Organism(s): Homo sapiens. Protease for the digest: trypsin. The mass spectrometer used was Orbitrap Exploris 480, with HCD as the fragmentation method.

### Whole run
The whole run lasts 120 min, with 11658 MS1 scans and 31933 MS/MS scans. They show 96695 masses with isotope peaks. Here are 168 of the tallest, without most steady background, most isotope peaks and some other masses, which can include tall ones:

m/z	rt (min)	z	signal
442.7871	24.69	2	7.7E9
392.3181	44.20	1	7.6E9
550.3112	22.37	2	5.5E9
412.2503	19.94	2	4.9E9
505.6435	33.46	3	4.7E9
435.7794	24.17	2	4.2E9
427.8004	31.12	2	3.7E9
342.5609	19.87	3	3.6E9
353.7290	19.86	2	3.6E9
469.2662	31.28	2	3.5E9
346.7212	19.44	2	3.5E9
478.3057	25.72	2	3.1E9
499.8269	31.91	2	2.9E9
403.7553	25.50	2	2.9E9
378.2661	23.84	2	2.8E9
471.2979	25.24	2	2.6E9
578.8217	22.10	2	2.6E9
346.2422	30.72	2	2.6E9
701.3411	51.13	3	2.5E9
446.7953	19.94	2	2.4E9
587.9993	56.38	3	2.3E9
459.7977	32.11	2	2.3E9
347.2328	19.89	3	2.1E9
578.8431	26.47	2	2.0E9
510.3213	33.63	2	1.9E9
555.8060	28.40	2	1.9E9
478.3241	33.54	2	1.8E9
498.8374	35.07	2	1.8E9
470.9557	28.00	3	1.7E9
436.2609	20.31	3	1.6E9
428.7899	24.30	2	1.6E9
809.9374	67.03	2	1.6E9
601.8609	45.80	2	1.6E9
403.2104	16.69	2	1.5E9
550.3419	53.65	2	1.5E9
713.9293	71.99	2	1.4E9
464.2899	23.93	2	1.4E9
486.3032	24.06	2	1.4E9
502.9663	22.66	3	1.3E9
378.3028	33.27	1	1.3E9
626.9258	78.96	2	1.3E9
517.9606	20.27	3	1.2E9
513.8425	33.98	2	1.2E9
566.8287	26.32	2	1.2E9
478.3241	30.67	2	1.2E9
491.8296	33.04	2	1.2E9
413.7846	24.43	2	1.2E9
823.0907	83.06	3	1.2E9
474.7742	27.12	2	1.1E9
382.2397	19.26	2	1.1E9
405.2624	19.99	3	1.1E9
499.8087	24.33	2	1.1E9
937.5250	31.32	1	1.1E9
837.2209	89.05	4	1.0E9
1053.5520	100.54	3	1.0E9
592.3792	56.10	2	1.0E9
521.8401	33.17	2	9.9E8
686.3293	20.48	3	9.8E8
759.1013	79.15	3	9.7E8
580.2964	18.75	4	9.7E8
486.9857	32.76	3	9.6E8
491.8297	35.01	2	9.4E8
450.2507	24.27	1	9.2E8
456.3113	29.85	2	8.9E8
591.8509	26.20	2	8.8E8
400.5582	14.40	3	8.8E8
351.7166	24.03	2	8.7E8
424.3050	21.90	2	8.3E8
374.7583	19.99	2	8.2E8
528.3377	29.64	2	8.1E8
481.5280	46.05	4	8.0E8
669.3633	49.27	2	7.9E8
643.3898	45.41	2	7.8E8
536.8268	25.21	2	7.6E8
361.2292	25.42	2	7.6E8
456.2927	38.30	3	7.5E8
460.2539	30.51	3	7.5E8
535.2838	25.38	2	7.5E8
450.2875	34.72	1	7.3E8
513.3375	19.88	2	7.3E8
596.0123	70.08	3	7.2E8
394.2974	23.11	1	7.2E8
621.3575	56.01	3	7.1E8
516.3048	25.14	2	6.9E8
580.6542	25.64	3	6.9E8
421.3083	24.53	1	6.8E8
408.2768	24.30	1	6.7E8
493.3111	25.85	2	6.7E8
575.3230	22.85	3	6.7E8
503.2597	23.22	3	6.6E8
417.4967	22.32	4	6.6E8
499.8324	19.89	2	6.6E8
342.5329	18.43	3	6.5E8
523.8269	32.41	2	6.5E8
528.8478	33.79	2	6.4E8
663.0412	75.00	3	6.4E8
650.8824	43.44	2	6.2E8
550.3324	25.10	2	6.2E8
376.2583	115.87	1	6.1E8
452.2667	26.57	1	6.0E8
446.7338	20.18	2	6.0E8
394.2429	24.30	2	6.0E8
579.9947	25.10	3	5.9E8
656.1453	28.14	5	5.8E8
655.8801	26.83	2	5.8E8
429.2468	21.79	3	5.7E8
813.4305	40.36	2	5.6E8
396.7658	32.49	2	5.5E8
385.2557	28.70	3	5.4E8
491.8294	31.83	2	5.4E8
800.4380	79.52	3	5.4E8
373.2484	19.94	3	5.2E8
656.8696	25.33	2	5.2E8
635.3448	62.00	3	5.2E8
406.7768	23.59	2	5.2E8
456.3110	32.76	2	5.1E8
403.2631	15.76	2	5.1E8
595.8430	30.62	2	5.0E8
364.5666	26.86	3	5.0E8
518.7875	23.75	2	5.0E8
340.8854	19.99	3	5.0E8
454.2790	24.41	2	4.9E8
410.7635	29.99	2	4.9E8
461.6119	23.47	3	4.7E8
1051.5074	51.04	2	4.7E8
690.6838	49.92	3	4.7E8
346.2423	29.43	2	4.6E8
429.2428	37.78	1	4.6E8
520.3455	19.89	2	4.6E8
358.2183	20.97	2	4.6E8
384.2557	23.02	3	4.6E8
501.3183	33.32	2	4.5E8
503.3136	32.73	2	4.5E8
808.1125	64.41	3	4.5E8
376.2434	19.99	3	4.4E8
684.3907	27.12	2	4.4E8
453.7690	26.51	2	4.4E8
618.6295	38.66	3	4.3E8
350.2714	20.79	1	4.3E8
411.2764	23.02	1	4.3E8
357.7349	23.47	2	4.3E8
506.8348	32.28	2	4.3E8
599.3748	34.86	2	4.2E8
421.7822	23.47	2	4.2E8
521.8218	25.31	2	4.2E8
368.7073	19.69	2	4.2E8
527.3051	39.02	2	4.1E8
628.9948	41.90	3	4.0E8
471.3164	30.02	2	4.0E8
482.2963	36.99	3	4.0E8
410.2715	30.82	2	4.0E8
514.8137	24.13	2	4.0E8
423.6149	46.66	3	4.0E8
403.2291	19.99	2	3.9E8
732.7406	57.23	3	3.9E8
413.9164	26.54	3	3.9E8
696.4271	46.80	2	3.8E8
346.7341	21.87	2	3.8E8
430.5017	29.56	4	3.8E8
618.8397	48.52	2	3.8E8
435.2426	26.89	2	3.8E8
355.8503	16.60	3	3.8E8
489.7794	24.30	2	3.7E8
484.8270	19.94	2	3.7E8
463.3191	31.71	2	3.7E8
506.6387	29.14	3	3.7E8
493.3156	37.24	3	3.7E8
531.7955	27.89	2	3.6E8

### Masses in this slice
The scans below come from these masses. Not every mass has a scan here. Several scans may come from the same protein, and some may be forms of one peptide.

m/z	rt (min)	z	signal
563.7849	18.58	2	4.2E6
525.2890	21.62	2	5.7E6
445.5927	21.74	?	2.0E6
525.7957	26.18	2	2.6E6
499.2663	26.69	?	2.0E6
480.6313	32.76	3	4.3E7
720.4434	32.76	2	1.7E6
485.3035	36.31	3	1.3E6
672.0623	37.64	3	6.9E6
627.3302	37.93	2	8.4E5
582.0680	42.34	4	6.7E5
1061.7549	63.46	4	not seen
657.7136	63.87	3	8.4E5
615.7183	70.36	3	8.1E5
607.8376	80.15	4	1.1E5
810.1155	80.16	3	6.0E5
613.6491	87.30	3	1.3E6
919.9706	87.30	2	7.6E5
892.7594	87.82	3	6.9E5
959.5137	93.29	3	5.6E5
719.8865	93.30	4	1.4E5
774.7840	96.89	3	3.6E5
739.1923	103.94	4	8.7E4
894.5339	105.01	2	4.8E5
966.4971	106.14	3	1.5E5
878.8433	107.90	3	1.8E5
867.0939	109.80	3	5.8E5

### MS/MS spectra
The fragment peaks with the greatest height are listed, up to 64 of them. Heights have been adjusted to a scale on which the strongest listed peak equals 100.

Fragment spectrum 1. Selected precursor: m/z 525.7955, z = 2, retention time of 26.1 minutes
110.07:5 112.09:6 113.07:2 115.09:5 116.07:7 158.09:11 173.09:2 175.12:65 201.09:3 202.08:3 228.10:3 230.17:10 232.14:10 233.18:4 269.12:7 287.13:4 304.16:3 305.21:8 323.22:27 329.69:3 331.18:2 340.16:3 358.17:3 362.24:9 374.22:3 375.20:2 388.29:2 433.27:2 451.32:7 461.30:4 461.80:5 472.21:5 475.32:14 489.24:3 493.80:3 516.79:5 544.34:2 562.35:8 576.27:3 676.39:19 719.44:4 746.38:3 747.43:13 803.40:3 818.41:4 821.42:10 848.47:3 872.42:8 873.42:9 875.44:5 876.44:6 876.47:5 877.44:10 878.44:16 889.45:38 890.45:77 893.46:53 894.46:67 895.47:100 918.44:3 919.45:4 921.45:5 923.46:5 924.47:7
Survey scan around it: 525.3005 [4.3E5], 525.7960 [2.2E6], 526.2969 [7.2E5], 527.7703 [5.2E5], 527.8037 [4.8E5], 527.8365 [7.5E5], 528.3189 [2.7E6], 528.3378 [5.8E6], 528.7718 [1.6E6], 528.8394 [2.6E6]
Leading candidate: (+304.21)-GLSNAER
Certainty: 0.99
Other possibilities: n/a
Protein: Suprabasin (SBSN, Q6UWP8)
Ions assigned: y1 at 175.12, b4 at 676.39, b2 at 475.32, b5 at 747.43, y1-NH3 at 158.09, b1 at 362.24, b3 at 562.35, tag ion at 305.21, R-NH3 immonium at 112.09, b6 at 876.47, precursor-H2O²⁺ at 516.79, y4-NH3 at 472.21, a5 at 719.44, y2-NH3 at 287.13, y3-NH3 at 358.17, y2 at 304.16, y4 at 489.24, y5 at 576.27, a6 at 848.47, y3 at 375.20, b3-H2O at 544.34

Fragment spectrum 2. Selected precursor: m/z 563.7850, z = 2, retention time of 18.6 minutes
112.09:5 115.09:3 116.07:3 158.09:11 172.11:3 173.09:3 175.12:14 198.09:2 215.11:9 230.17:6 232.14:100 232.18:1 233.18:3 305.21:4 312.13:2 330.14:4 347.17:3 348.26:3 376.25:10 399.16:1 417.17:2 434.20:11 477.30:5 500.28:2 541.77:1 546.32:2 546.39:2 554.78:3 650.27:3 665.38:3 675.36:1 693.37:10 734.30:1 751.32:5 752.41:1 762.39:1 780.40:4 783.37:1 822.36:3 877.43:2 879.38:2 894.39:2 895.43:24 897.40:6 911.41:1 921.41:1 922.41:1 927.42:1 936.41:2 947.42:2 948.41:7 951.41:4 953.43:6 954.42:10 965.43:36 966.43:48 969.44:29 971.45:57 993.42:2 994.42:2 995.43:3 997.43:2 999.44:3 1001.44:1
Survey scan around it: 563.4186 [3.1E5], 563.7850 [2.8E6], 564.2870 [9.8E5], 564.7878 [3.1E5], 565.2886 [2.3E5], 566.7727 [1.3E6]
Leading candidate: (+304.21)-ATSESDGR
Certainty: 0.99
Other possibilities: n/a
Protein: Oxysterol-binding protein-related protein 8 (OSBPL8, Q9BZF1)
Ions assigned: y2 at 232.14, b6 at 895.43, y1 at 175.12, y4 at 434.20, y1-NH3 at 158.09, b4 at 693.37, b1 at 376.25, y2-NH3 at 215.11, y7 at 751.32, b2 at 477.30, R-NH3 immonium at 112.09, b5 at 780.40, y3-NH3 at 330.14, tag ion at 305.21, a1 at 348.26, y6 at 650.27, a4 at 665.38, precursor-H2O²⁺ at 554.78, y3 at 347.17, y4-NH3 at 417.17, b3-H2O at 546.32, b4-H2O at 675.36, a5 at 752.41, y7-NH3 at 734.30, b5-H2O at 762.39

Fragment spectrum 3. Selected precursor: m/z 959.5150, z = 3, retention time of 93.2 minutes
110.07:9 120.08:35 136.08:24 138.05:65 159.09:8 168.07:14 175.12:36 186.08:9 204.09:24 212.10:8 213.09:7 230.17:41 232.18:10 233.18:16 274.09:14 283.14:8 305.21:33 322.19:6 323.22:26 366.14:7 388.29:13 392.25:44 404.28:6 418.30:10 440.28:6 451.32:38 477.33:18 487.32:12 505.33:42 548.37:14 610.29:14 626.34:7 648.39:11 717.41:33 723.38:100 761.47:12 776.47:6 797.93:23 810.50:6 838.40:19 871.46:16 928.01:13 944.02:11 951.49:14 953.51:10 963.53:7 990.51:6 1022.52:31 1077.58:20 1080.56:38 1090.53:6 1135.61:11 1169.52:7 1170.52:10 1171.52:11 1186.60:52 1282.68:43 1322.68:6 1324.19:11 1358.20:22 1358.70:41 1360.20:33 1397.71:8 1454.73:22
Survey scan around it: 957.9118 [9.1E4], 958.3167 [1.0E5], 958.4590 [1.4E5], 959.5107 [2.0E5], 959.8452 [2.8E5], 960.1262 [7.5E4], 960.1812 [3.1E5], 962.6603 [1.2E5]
Leading candidate: (+304.21)-SIPDGSEK(+304.21)GDFIALDLGGSSFR
Certainty: 0.99
Other possibilities: n/a
Protein: Hexokinase-1 (HK1, P19367)
Ions assigned: y7 at 723.38, y20²⁺ at 1186.60, b1 at 392.25, y12 at 1282.68, b2 at 505.33, y18²⁺ at 1080.56, y1 at 175.12, F immonium at 120.08, b4 at 717.41, tag ion at 305.21, y10 at 1022.52, b10²⁺ at 797.93, y14 at 1454.73, b15²⁺ at 1077.58, y8 at 838.40, a2 at 477.33, b11²⁺ at 871.46, y9 at 951.49, y6 at 610.29, b12²⁺ at 928.01, b2-H2O at 487.32, y15²⁺ at 944.02, y11 at 1135.61, precursor-H2O³⁺ at 953.51, y13 at 1397.71, b13²⁺ at 963.53, PD internal at 213.09, y2 at 322.19, b7 at 990.51

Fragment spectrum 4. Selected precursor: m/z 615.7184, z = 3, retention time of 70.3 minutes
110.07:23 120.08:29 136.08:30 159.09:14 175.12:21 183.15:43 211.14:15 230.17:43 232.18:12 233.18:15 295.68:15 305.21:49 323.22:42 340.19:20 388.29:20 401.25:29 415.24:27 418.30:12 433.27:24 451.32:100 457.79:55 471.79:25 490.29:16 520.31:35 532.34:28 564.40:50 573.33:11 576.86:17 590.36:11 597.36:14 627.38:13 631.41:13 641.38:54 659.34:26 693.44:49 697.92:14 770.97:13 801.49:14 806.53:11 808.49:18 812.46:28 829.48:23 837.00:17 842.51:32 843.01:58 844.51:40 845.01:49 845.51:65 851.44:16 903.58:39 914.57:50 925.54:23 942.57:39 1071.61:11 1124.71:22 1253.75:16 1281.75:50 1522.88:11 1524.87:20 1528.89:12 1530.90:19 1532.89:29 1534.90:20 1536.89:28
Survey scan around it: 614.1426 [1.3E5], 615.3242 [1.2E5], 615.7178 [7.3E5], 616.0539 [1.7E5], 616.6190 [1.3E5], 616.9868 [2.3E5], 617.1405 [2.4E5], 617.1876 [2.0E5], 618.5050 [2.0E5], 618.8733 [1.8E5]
Leading candidate: (+304.21)-ERPAAIPIEIK(+304.21)
Certainty: 0.98
Other possibilities: n/a
Protein: Serine/threonine-protein kinase 38-like (STK38L, Q9Y2H1)
Ions assigned: y1 at 451.32, b9²⁺ at 641.38, a6 at 914.57, b9 at 1281.75, y2 at 564.40, y3 at 693.44, tag ion at 305.21, y5 at 903.58, b6 at 942.57, b7²⁺ at 520.31, b5-NH3 at 812.46, b5²⁺ at 415.24, b6²⁺ at 471.79, b5 at 829.48, b6-NH3 at 925.54, PIE internal at 340.19, b8²⁺ at 576.86, a9 at 1253.75, b2²⁺ at 295.68, a5 at 801.49, b10²⁺ at 697.92, b2-NH3 at 573.33, y4 at 806.53, b2 at 590.36

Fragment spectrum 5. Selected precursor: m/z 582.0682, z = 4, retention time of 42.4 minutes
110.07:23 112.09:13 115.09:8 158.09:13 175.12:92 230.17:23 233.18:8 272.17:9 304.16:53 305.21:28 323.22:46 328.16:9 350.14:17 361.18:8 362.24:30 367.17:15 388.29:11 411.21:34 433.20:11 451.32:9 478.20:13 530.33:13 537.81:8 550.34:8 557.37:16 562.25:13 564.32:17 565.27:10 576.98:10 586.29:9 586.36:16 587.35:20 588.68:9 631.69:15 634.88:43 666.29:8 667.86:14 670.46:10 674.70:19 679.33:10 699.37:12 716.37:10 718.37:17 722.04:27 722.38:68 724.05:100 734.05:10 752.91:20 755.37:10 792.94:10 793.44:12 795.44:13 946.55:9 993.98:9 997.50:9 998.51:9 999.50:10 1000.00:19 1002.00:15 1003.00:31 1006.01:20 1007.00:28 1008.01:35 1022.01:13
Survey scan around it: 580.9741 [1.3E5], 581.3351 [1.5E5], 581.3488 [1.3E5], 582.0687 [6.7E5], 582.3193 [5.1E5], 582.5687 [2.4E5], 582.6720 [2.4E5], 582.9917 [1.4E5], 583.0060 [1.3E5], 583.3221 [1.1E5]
Leading candidate: (+304.21)-LRLEEEQK(+304.21)EEEER
Certainty: 0.99
Other possibilities: n/a
Protein: DDRGK domain-containing protein 1 (DDRGK1, Q96HY6)
Ions assigned: y1 at 175.12, y2 at 304.16, tag ion at 305.21, b11³⁺ at 674.70, b2-NH3 at 557.37, b10³⁺ at 631.69, y1-NH3 at 158.09, R-NH3 immonium at 112.09, y4 at 562.25, y3 at 433.20, b3-NH3 at 670.46, y9²⁺ at 755.37, b9³⁺ at 588.68, b6²⁺ at 537.81

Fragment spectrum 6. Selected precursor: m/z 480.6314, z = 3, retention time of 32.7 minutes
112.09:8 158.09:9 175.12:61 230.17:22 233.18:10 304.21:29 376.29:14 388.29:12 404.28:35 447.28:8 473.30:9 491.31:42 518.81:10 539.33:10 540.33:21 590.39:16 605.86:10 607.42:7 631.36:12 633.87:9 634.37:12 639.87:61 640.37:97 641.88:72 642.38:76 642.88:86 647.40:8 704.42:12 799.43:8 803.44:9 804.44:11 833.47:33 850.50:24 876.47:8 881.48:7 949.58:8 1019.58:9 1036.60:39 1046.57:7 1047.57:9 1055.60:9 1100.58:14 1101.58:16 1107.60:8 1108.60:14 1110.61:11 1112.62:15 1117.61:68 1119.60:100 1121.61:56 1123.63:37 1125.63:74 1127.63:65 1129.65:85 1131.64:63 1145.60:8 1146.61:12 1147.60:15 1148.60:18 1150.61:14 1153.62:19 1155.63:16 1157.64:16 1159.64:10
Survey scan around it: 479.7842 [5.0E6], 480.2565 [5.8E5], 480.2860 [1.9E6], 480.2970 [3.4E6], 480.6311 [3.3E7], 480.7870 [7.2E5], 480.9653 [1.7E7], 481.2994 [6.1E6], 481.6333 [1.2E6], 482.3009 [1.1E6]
Leading candidate: (+304.21)-VSVGGEK(+304.21)R
Certainty: 0.99
Other possibilities: n/a
Protein: Complement factor B (CFB, P00751)
Ions assigned: y1 at 175.12, b2 at 491.31, y7 at 1036.60, b1 at 404.28, b6 at 833.47, y2²⁺ at 304.21, y5 at 850.50, b3 at 590.39, a1 at 376.29, b5 at 704.42, y7²⁺ at 518.81, y1-NH3 at 158.09, b2-H2O at 473.30, y7-NH3 at 1019.58, b4 at 647.40, R-NH3 immonium at 112.09, y6 at 949.58, y2 at 607.42

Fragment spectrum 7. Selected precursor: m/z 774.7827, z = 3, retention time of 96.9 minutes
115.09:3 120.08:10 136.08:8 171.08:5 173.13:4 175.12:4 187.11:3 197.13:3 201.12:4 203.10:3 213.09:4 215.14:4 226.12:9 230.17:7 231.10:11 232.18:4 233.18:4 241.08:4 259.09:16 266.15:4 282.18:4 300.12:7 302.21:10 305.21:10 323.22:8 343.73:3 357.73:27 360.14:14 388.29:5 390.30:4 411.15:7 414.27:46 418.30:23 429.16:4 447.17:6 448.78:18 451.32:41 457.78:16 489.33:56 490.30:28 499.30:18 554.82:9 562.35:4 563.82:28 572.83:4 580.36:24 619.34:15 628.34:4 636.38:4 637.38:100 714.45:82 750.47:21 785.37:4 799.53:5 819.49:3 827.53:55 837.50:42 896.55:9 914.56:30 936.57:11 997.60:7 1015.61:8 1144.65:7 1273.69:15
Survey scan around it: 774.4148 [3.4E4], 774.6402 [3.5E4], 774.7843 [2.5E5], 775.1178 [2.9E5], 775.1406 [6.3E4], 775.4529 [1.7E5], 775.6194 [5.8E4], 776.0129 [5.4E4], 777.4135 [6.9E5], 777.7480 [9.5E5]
Leading candidate: (+304.21)-IAPQLSTEELVSLGEK(+304.21)
Certainty: 0.99
Other possibilities: n/a
Protein: Afamin (AFM, P43652)
Ions assigned: y3 at 637.38, b4 at 714.45, b2 at 489.33, b5 at 827.53, y5 at 837.50, y1 at 451.32, b6 at 914.56, y2 at 580.36, b1 at 418.30, y4 at 750.47, EE internal at 259.09, b9 at 1273.69, TEE internal at 360.14, TE internal at 231.10, y6 at 936.57, tag ion at 305.21, b6-H2O at 896.55, PQ internal at 226.12, b7 at 1015.61, b8 at 1144.65, b7-H2O at 997.60, STEE internal at 447.17, a5 at 799.53, LS-CO internal at 173.13, LS internal at 201.12, TE-H2O internal at 213.09, a1 at 390.30, y2-H2O at 562.35, EE-H2O internal at 241.08, VS internal at 187.11, TE-CO internal at 203.10, y5-H2O at 819.49

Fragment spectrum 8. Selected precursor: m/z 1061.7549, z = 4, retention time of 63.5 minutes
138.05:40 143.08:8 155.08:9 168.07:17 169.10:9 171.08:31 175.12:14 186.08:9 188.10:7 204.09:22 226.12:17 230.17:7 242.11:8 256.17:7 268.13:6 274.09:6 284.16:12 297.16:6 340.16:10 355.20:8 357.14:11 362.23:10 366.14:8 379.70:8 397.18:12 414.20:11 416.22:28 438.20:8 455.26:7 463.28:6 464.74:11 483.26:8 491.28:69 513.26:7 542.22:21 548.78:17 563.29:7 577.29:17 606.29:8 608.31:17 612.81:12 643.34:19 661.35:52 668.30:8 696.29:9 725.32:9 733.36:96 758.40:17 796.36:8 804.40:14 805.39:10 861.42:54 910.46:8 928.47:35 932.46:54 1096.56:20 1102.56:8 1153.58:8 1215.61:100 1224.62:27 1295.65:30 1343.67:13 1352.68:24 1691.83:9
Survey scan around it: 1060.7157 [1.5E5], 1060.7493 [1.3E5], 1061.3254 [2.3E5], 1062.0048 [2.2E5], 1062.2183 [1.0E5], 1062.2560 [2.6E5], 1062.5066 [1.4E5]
Leading candidate: no peptide assigned

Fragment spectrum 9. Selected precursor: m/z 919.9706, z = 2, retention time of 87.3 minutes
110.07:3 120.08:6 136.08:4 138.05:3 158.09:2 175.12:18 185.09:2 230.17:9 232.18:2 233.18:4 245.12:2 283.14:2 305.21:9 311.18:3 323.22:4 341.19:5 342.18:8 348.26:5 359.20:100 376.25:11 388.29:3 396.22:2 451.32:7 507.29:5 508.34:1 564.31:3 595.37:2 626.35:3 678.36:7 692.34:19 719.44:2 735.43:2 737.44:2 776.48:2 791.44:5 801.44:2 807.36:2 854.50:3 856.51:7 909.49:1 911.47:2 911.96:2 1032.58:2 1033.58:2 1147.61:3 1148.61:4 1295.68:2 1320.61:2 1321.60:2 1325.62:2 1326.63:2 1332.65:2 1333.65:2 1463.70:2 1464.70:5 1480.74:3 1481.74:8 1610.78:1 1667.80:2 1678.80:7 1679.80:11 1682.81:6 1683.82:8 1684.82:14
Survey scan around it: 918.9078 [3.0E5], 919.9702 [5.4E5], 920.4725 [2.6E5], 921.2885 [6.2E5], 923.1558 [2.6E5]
Leading candidate: (+304.21)-AMGNLQIDFADPSR
Certainty: 0.99
Other possibilities: n/a
Protein: Guanine nucleotide-binding protein G(i) subunit alpha-2 (GNAI2, P04899)
Ions assigned: y3 at 359.20, y6 at 692.34, y1 at 175.12, b1 at 376.25, tag ion at 305.21, y3-NH3 at 342.18, b4 at 678.36, F immonium at 120.08, y3-H2O at 341.19, b5 at 791.44, a1 at 348.26, b2 at 507.29, b8+i at 1148.61, b8 at 1147.61, b11 at 1480.74, b3 at 564.31, y12+i at 1333.65, y13 at 1463.70, PS internal at 185.09, y1-NH3 at 158.09, y7 at 807.36, y12 at 1332.65, b7+i at 1033.58, b7 at 1032.58, y2-NH3 at 245.12

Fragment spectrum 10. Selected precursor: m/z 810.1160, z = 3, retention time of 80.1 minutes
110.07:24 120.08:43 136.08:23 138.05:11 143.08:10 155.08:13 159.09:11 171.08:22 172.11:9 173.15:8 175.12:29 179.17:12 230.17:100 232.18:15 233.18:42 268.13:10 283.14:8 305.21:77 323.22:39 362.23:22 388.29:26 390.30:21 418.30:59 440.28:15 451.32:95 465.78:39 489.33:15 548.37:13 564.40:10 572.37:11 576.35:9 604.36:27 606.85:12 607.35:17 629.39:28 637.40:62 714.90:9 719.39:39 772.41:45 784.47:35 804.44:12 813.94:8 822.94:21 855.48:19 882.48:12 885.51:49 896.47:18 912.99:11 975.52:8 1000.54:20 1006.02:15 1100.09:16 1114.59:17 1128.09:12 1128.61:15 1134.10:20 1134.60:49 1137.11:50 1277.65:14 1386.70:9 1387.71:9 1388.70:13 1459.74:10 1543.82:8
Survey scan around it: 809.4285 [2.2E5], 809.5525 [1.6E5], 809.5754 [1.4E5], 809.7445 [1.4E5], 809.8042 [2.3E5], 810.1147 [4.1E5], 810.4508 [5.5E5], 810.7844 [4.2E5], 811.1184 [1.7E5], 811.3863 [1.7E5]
Leading candidate: (+304.21)-IADDK(+304.21)YNDTFWK(+304.21)
Certainty: 0.99
Other possibilities: n/a
Protein: Endoplasmin (HSP90B1, P14625)
Ions assigned: y1 at 451.32, tag ion at 305.21, y2 at 637.40, b1 at 418.30, y4 at 885.51, b8²⁺ at 772.41, F immonium at 120.08, b4 at 719.39, y3 at 784.47, b3 at 604.36, Y immonium at 136.08, b9²⁺ at 822.94, a1 at 390.30, y5 at 1000.54, y8²⁺ at 855.48, b10²⁺ at 896.47, y6 at 1114.59, b2 at 489.33, y11²⁺ at 1006.02, y7 at 1277.65, precursor-NH3³⁺ at 804.44, y9²⁺ at 912.99, W immonium at 159.09, b5²⁺ at 576.35, b7²⁺ at 714.90, b9-H2O²⁺ at 813.94, b8 at 1543.82

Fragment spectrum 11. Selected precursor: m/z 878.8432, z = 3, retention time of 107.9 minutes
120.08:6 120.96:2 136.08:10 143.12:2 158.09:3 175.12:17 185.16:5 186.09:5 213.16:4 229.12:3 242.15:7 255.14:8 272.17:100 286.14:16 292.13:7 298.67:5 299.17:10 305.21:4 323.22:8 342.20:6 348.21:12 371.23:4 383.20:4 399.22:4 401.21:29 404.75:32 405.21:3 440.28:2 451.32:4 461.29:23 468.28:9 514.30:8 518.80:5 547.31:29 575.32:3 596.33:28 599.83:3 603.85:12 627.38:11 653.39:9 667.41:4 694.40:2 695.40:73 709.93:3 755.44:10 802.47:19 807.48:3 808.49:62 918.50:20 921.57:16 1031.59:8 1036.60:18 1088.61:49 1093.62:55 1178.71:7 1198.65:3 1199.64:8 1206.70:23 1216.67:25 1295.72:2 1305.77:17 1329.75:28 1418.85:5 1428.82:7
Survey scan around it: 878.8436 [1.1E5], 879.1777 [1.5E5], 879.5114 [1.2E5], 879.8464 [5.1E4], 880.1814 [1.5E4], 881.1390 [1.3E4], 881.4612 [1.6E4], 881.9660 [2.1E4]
Leading candidate: (+304.21)-YQVLLDGLVLQGLYQLLEPR
Certainty: 0.99
Other possibilities: n/a
Protein: V-type proton ATPase subunit E 1 (ATP6V1E1, P36543)
Ions assigned: y2 at 272.17, b3 at 695.40, b4 at 808.49, b7 at 1093.62, y9 at 1088.61, y3 at 401.21, y11 at 1329.75, b2 at 596.33, y10 at 1216.67, b8 at 1206.70, y7 at 918.50, b6 at 1036.60, y1 at 175.12, b9 at 1305.77, LDG internal at 286.14, b5 at 921.57, y5 at 627.38, y6 at 755.44, LQG internal at 299.17, Y immonium at 136.08, b1 at 468.28, y4 at 514.30, y10-NH3 at 1199.64, y8 at 1031.59, y2-NH3 at 255.14, y12 at 1428.82, YQ internal at 292.13, LQ internal at 242.15, a8 at 1178.71, LLD internal at 342.20, b10 at 1418.85, QG internal at 186.09, VL-CO internal at 185.16, LLDG internal at 399.22, a3 at 667.41, tag ion at 305.21, VL internal at 213.16, y3-H2O at 383.20, LD internal at 229.12, y10-H2O²⁺ at 599.83, y1-NH3 at 158.09, y10-H2O at 1198.65, LYQ internal at 405.21, a1 at 440.28

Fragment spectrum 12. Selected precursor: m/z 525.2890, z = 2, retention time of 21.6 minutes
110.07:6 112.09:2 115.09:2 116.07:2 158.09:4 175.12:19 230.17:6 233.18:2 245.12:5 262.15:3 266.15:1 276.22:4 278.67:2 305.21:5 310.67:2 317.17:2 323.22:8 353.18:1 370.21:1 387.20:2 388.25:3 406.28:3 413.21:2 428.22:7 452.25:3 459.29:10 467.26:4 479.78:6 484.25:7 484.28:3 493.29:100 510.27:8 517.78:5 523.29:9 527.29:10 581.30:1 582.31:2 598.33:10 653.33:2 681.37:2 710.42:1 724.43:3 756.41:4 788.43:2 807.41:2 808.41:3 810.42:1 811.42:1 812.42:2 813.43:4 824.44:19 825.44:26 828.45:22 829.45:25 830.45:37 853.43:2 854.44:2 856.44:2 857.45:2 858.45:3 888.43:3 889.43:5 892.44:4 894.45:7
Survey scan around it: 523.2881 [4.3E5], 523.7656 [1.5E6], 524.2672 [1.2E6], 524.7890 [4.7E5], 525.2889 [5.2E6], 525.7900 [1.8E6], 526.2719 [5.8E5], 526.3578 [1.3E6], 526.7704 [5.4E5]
Leading candidate: (+304.21)-M(+15.99)APPASR
Certainty: 0.95
Other possibilities: n/a
Protein: Coiled-coil-helix-coiled-coil-helix domain-containing protein 2 (CHCHD2, Q9Y6H1) (or a close relative)
Ions assigned: precursor-CH4SO²⁺ at 493.29, y1 at 175.12, b2-CH4SO at 459.29, y6 at 598.33, y5 at 527.29, b2 at 523.29, y5-NH3 at 510.27, y2-NH3 at 245.12, tag ion at 305.21, y1-NH3 at 158.09, y2 at 262.15, b5-CH4SO at 724.43, b1 at 452.25, R-NH3 immonium at 112.09, b6-H2O at 857.45, b5 at 788.43, y4-NH3 at 413.21, y6-NH3 at 581.30

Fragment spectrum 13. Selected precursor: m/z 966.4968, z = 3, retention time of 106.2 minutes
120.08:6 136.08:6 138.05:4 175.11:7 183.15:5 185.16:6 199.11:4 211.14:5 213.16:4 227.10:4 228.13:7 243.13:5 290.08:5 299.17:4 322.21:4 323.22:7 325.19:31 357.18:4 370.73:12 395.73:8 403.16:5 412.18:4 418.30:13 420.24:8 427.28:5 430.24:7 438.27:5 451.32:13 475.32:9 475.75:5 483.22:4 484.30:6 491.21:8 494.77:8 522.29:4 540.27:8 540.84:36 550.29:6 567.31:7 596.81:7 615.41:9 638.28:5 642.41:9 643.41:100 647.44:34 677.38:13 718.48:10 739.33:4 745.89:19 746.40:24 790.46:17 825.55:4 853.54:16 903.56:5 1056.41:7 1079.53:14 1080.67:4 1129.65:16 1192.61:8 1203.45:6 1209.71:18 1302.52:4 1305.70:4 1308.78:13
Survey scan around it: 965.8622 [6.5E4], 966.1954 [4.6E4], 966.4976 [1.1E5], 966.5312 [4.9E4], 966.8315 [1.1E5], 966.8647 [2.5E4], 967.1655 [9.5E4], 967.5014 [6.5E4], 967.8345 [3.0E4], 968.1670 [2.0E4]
Leading candidate: (+304.21)-LGPAPLNLEVPTYEFTSDDM(+15.99)VIVG
Certainty: 0.90
Other possibilities: n/a
Protein: Cytochrome b-c1 complex subunit Rieske, mitochondrial (UQCRFS1, P47985)
Ions assigned: b4 at 643.41, PLN internal at 325.19, b9 at 1209.71, b6 at 853.54, b10 at 1308.78, b1 at 418.30, a4 at 615.41, b2 at 475.32, PTYE internal at 491.21, PLNLE internal at 567.31, y2 at 175.11, Y immonium at 136.08, F immonium at 120.08, PLNL internal at 438.27, PTYEF internal at 638.28, NLE internal at 357.18, b8 at 1080.67, a6 at 825.55, PTYEFT internal at 739.33

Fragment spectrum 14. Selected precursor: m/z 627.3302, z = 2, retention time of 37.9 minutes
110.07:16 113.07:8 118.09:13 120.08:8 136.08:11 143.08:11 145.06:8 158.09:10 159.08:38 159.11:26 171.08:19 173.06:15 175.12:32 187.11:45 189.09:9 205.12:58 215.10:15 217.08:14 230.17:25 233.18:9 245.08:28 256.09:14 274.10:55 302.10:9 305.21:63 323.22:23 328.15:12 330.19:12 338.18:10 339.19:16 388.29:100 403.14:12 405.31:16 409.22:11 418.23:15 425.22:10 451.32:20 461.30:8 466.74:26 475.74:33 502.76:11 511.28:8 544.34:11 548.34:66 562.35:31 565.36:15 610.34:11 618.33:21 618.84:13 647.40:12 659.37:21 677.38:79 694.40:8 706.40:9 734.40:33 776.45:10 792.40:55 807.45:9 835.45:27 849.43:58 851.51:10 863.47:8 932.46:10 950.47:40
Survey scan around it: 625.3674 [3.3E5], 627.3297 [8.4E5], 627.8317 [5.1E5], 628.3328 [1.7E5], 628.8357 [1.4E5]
Leading candidate: TGDEK(+304.21)DVSV
Certainty: 0.99
Other possibilities: n/a
Protein: Hsp90 co-chaperone Cdc37 (CDC37, Q16543)
Ions assigned: DEK(+304.21) internal at 677.38, tag ion at 305.21, y2 at 205.12, DEK(+304.21)D internal at 792.40, b3 at 274.10, y2-H2O at 187.11, b6 at 950.47, b2 at 159.08, b6²⁺ at 475.74, GDEK(+304.21) internal at 734.40, b5 at 835.45, b6-H2O²⁺ at 466.74, DEK(+304.21)-H2O internal at 659.37, precursor-H2O²⁺ at 618.33, b5²⁺ at 418.23, b3-H2O at 256.09, y1 at 118.09, K(+304.21)DV internal at 647.40, b4 at 403.14, b5-H2O²⁺ at 409.22, b6-H2O at 932.46, y5 at 851.51, EK(+304.21)DV internal at 776.45, GDE internal at 302.10, a5 at 807.45

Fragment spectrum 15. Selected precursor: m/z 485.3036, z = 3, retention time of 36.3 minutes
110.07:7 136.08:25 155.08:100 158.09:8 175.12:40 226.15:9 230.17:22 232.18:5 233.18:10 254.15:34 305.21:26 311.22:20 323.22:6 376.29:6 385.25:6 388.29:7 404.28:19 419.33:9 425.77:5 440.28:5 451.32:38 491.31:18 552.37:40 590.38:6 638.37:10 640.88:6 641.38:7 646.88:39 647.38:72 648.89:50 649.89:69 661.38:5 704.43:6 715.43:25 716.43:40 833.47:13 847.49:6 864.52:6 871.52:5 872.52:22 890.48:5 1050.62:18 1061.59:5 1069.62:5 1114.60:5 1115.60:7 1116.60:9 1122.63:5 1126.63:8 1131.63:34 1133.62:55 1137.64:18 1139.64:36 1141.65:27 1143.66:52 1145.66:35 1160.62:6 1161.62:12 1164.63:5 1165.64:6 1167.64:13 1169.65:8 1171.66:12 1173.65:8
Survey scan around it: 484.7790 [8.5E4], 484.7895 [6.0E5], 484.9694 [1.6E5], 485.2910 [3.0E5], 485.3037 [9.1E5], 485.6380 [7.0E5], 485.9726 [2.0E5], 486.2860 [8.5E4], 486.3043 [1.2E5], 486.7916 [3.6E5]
Leading candidate: (+304.21)-VSVGGE(+14.02)K(+304.21)R
Certainty: 0.40
Other possibilities: something else (prob. 0.60)
Protein: Complement factor B (CFB, P00751), if the peptide is right
Ions assigned: y1 at 175.12, tag ion at 305.21, b1 at 404.28, b2 at 491.31, y7 at 1050.62, y1-NH3 at 158.09, b3 at 590.38, y5 at 864.52, a1 at 376.29, b5 at 704.43

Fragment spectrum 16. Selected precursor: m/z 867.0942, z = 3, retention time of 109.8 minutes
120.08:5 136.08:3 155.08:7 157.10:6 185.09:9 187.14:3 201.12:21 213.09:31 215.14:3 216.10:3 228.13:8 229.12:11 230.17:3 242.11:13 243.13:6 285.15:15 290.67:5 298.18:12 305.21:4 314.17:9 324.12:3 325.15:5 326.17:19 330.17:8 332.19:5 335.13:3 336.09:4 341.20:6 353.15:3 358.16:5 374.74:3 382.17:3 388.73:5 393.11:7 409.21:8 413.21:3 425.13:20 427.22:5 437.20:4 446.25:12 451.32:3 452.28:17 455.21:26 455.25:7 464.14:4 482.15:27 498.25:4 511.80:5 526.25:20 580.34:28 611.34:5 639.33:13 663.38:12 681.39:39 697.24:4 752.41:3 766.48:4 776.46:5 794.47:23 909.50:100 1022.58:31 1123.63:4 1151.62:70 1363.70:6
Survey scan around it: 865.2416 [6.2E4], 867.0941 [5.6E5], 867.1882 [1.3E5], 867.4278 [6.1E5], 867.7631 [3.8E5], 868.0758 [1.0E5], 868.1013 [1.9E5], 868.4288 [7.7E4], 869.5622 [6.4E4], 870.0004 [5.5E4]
Leading candidate: (+304.21)-FQTIDIEPDIEALLSQGPSC(+47.98)A
Certainty: 0.85
Other possibilities: something else (prob. 0.15)
Protein: Glutathione peroxidase 1 (GPX1, P07203)
Ions assigned: b5 at 909.50, b7 at 1151.62, b3 at 681.39, b6 at 1022.58, PD internal at 213.09, b2 at 580.34, y5 at 482.15, DIEP internal at 455.21, b4 at 794.47, LS internal at 201.12, y4 at 425.13, PDIEA internal at 526.25, PDI internal at 326.17, b1 at 452.28, PDIEAL internal at 639.33, GPS internal at 242.11, b3-H2O at 663.38, ID internal at 229.12, PS internal at 185.09, IEA internal at 314.17, TID internal at 330.17, GPSC(+47.98) internal at 393.11, GP internal at 155.08, PS-CO internal at 157.10, IE internal at 243.13, b9 at 1363.70, F immonium at 120.08, DIE internal at 358.16, b4-H2O at 776.46, y5-H2O at 464.14, a7 at 1123.63, a4 at 766.48, PSC(+47.98) internal at 336.09, tag ion at 305.21, y7 at 697.24, TI-CO internal at 187.14, TI internal at 215.14, SQ internal at 216.10

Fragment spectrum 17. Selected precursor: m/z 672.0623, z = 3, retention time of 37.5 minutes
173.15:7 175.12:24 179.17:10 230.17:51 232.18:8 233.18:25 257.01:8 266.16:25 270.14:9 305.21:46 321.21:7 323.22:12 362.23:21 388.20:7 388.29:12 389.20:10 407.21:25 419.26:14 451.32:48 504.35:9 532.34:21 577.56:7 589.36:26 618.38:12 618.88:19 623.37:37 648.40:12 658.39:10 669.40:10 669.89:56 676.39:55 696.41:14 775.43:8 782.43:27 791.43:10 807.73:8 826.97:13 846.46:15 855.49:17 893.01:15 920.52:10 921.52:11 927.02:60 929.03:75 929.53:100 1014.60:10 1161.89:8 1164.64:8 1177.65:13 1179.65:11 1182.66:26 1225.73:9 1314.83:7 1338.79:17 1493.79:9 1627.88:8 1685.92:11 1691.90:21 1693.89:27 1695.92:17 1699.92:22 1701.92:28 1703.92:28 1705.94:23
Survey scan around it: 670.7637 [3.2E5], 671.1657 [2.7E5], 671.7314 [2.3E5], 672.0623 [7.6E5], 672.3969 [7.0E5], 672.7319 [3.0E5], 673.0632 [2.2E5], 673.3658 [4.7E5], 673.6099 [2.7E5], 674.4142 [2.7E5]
Leading candidate: no reliable match

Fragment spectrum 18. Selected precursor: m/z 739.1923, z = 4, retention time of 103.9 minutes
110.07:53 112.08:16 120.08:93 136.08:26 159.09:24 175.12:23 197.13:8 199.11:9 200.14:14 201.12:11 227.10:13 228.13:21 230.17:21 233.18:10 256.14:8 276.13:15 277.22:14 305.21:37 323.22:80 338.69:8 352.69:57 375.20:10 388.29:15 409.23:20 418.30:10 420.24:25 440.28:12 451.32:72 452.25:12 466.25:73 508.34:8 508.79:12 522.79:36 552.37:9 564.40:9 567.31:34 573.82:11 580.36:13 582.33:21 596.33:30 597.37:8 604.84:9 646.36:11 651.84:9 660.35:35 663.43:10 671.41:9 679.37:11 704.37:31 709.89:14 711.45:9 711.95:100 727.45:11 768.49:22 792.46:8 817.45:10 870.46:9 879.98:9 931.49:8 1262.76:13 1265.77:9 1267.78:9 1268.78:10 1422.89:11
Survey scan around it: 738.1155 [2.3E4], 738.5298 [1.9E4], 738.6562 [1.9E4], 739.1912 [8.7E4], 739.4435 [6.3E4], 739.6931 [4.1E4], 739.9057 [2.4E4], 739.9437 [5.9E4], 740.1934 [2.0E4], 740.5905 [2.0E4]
Leading candidate: (+304.21)-DFHINLFQVLPWLK(+304.21)E(+14.02)K(+304.21)
Certainty: 0.30
Other possibilities: something else (prob. 0.70)
Protein: Complement factor B (CFB, P00751), if the peptide is right
Ions assigned: y6²⁺ at 711.95, F immonium at 120.08, b5²⁺ at 466.25, y1 at 451.32, b3²⁺ at 352.69, H immonium at 110.07, tag ion at 305.21, b6²⁺ at 522.79, b8²⁺ at 660.35, b2 at 567.31, b3 at 704.37, b7²⁺ at 596.33, b1 at 420.24, W immonium at 159.09, y7²⁺ at 768.49, IN internal at 228.13, b4²⁺ at 409.23, FQ internal at 276.13, IN-CO internal at 200.14, b9²⁺ at 709.89, y6 at 1422.89, b4 at 817.45, y5²⁺ at 663.43, NLF internal at 375.20, b8-NH3²⁺ at 651.84, b5 at 931.49

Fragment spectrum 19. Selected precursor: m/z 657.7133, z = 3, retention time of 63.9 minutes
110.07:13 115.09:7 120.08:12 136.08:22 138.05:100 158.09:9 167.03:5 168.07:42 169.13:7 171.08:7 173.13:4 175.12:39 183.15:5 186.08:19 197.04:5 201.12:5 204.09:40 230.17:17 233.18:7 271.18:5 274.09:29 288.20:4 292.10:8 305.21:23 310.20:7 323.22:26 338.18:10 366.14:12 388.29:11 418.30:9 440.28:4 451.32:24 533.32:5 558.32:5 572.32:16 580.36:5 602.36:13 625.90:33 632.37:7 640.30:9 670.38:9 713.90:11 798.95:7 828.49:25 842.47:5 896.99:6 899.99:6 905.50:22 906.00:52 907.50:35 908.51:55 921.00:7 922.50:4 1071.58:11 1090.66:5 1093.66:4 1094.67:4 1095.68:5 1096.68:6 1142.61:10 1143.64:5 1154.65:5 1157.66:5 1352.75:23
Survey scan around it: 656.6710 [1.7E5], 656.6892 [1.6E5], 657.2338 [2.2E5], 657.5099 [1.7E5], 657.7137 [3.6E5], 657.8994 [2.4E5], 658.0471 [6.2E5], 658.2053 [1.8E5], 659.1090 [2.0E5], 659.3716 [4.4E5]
Leading candidate: (+304.21)-SARPLAGGEPVSLGSLR
Certainty: 0.99
Other possibilities: n/a
Protein: Glutathione peroxidase 1 (GPX1, P07203)
Ions assigned: y1 at 175.12, y8 at 828.49, tag ion at 305.21, y14 at 1352.75, b9²⁺ at 572.32, b3-NH3 at 602.36, b12²⁺ at 713.90, y11 at 1071.58, y12 at 1142.61, y1-NH3 at 158.09, b11²⁺ at 670.38, b14²⁺ at 798.95, y6 at 632.37, b3²⁺ at 310.20, b15²⁺ at 842.47, y2-NH3 at 271.18, b9 at 1143.64, y2 at 288.20

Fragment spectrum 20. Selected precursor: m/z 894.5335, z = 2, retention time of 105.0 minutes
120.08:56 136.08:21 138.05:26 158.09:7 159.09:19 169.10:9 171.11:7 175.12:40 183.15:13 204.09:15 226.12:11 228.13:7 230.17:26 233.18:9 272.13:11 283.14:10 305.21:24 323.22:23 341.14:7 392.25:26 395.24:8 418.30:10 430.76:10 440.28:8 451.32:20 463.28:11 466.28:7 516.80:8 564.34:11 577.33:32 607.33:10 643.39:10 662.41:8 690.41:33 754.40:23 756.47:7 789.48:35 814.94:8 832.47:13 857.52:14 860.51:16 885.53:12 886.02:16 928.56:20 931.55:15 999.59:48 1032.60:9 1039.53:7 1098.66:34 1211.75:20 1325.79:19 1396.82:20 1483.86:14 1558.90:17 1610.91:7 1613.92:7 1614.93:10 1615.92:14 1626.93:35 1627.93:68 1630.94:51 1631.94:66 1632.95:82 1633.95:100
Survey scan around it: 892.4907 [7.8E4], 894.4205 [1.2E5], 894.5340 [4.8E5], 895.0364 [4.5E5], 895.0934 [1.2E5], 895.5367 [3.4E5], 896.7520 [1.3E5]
Leading candidate: (+304.21)-SANLVAATLGAILNR
Certainty: 0.99
Other possibilities: n/a
Protein: Hexokinase-1 (HK1, P19367)
Ions assigned: y10 at 999.59, y1 at 175.12, b5 at 789.48, y11 at 1098.66, b4 at 690.41, b3 at 577.33, b1 at 392.25, tag ion at 305.21, y12 at 1211.75, y9 at 928.56, y14 at 1396.82, y13 at 1325.79, precursor-NH3²⁺ at 886.02, b6 at 860.51, b7 at 931.55, y8 at 857.52, precursor-H2O²⁺ at 885.53, b2 at 463.28, y2-NH3 at 272.13, y6 at 643.39, b8 at 1032.60, a4 at 662.41, y7 at 756.47, y1-NH3 at 158.09

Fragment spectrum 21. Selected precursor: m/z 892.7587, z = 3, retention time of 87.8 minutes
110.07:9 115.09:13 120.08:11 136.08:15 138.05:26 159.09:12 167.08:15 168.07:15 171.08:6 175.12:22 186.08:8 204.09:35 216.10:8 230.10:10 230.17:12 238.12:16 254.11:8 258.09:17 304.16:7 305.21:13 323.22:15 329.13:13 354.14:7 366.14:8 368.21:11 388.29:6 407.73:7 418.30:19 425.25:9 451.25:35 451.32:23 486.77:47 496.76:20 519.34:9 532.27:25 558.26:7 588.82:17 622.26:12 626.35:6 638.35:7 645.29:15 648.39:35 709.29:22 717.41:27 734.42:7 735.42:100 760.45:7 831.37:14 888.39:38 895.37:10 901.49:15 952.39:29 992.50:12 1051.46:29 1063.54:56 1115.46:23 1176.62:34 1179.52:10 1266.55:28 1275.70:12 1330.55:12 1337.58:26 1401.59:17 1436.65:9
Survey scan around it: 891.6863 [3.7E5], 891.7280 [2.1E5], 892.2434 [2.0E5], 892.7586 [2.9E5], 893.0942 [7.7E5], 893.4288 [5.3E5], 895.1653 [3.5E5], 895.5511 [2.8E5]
Leading candidate: (+304.21)-LTESPC(+57.02)ALVASQYGWSGNM(+15.99)ER
Certainty: 0.99
Other possibilities: n/a
Protein: Endoplasmin (HSP90B1, P14625)
Ions assigned: b4 at 735.42, b7 at 1063.54, y8-CH4SO at 888.39, b3 at 648.39, b8 at 1176.62, y8 at 952.39, y9-CH4SO at 1051.46, y11-CH4SO at 1266.55, b4-H2O at 717.41, y12-CH4SO at 1337.58, y9 at 1115.46, y1 at 175.12, y6 at 709.29, b1 at 418.30, y12 at 1401.59, PC(+57.02) internal at 258.09, y6-CH4SO at 645.29, Y immonium at 136.08, y7-CH4SO at 831.37, tag ion at 305.21, PC(+57.02)A internal at 329.13, y5 at 622.26, b9 at 1275.70, b6 at 992.50, y11 at 1330.55, W immonium at 159.09, y7 at 895.37, PC(+57.02)-CO internal at 230.10, y10-CH4SO at 1179.52, b2 at 519.34, y13-CH4SO at 1436.65, SQ internal at 216.10, y2 at 304.16, y5-CH4SO at 558.26

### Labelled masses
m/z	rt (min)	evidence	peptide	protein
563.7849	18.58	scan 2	(+304.21)-ATSESDGR	OSBPL8
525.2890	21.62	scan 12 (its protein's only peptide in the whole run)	(+304.21)-M(+15.99)APPASR	CHCHD2 (or a close relative) (rests on one peptide)
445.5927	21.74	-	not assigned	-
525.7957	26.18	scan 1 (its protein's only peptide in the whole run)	(+304.21)-GLSNAER	SBSN (rests on one peptide)
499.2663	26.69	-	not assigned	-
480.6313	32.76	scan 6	(+304.21)-VSVGGEK(+304.21)R	CFB
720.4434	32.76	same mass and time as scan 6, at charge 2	(+304.21)-VSVGGEK(+304.21)R	CFB
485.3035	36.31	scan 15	(+304.21)-VSVGGE(+14.02)K(+304.21)R (only a guess)	CFB, if the peptide is right
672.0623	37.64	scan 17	not assigned	-
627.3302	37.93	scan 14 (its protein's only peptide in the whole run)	TGDEK(+304.21)DVSV	CDC37 (rests on one peptide)
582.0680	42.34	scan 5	(+304.21)-LRLEEEQK(+304.21)EEEER	DDRGK1
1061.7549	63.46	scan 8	not assigned	-
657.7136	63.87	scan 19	(+304.21)-SARPLAGGEPVSLGSLR	GPX1
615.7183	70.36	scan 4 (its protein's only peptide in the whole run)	(+304.21)-ERPAAIPIEIK(+304.21)	STK38L (rests on one peptide)
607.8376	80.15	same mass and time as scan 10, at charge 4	(+304.21)-IADDK(+304.21)YNDTFWK(+304.21)	HSP90B1
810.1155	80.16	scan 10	(+304.21)-IADDK(+304.21)YNDTFWK(+304.21)	HSP90B1
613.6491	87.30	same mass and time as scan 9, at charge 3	(+304.21)-AMGNLQIDFADPSR	GNAI2
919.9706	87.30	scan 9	(+304.21)-AMGNLQIDFADPSR	GNAI2
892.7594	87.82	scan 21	(+304.21)-LTESPC(+57.02)ALVASQYGWSGNM(+15.99)ER	HSP90B1
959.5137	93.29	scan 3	(+304.21)-SIPDGSEK(+304.21)GDFIALDLGGSSFR	HK1
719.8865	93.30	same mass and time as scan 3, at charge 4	(+304.21)-SIPDGSEK(+304.21)GDFIALDLGGSSFR	HK1
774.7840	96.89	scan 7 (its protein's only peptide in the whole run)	(+304.21)-IAPQLSTEELVSLGEK(+304.21)	AFM (rests on one peptide)
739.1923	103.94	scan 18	(+304.21)-DFHINLFQVLPWLK(+304.21)E(+14.02)K(+304.21) (only a guess)	CFB, if the peptide is right
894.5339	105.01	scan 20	(+304.21)-SANLVAATLGAILNR	HK1
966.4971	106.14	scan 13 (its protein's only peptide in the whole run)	(+304.21)-LGPAPLNLEVPTYEFTSDDM(+15.99)VIVG	UQCRFS1 (rests on one peptide)
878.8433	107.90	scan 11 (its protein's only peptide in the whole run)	(+304.21)-YQVLLDGLVLQGLYQLLEPR	ATP6V1E1 (rests on one peptide)
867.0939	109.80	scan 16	(+304.21)-FQTIDIEPDIEALLSQGPSC(+47.98)A	GPX1

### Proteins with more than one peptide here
- Scans 3 and 20: 2 peptides of Hexokinase-1 (HK1, P19367). These scans cover residues 70-91 and 382-396 of its 917 residues.
- Scans 10 and 21: 2 peptides of Endoplasmin (HSP90B1, P14625). These scans cover residues 475-486 and 640-660 of its 803 residues.
- Scans 16 and 19: 2 peptides of Glutathione peroxidase 1 (GPX1, P07203). These scans cover residues 20-36 and 183-203 of its 203 residues.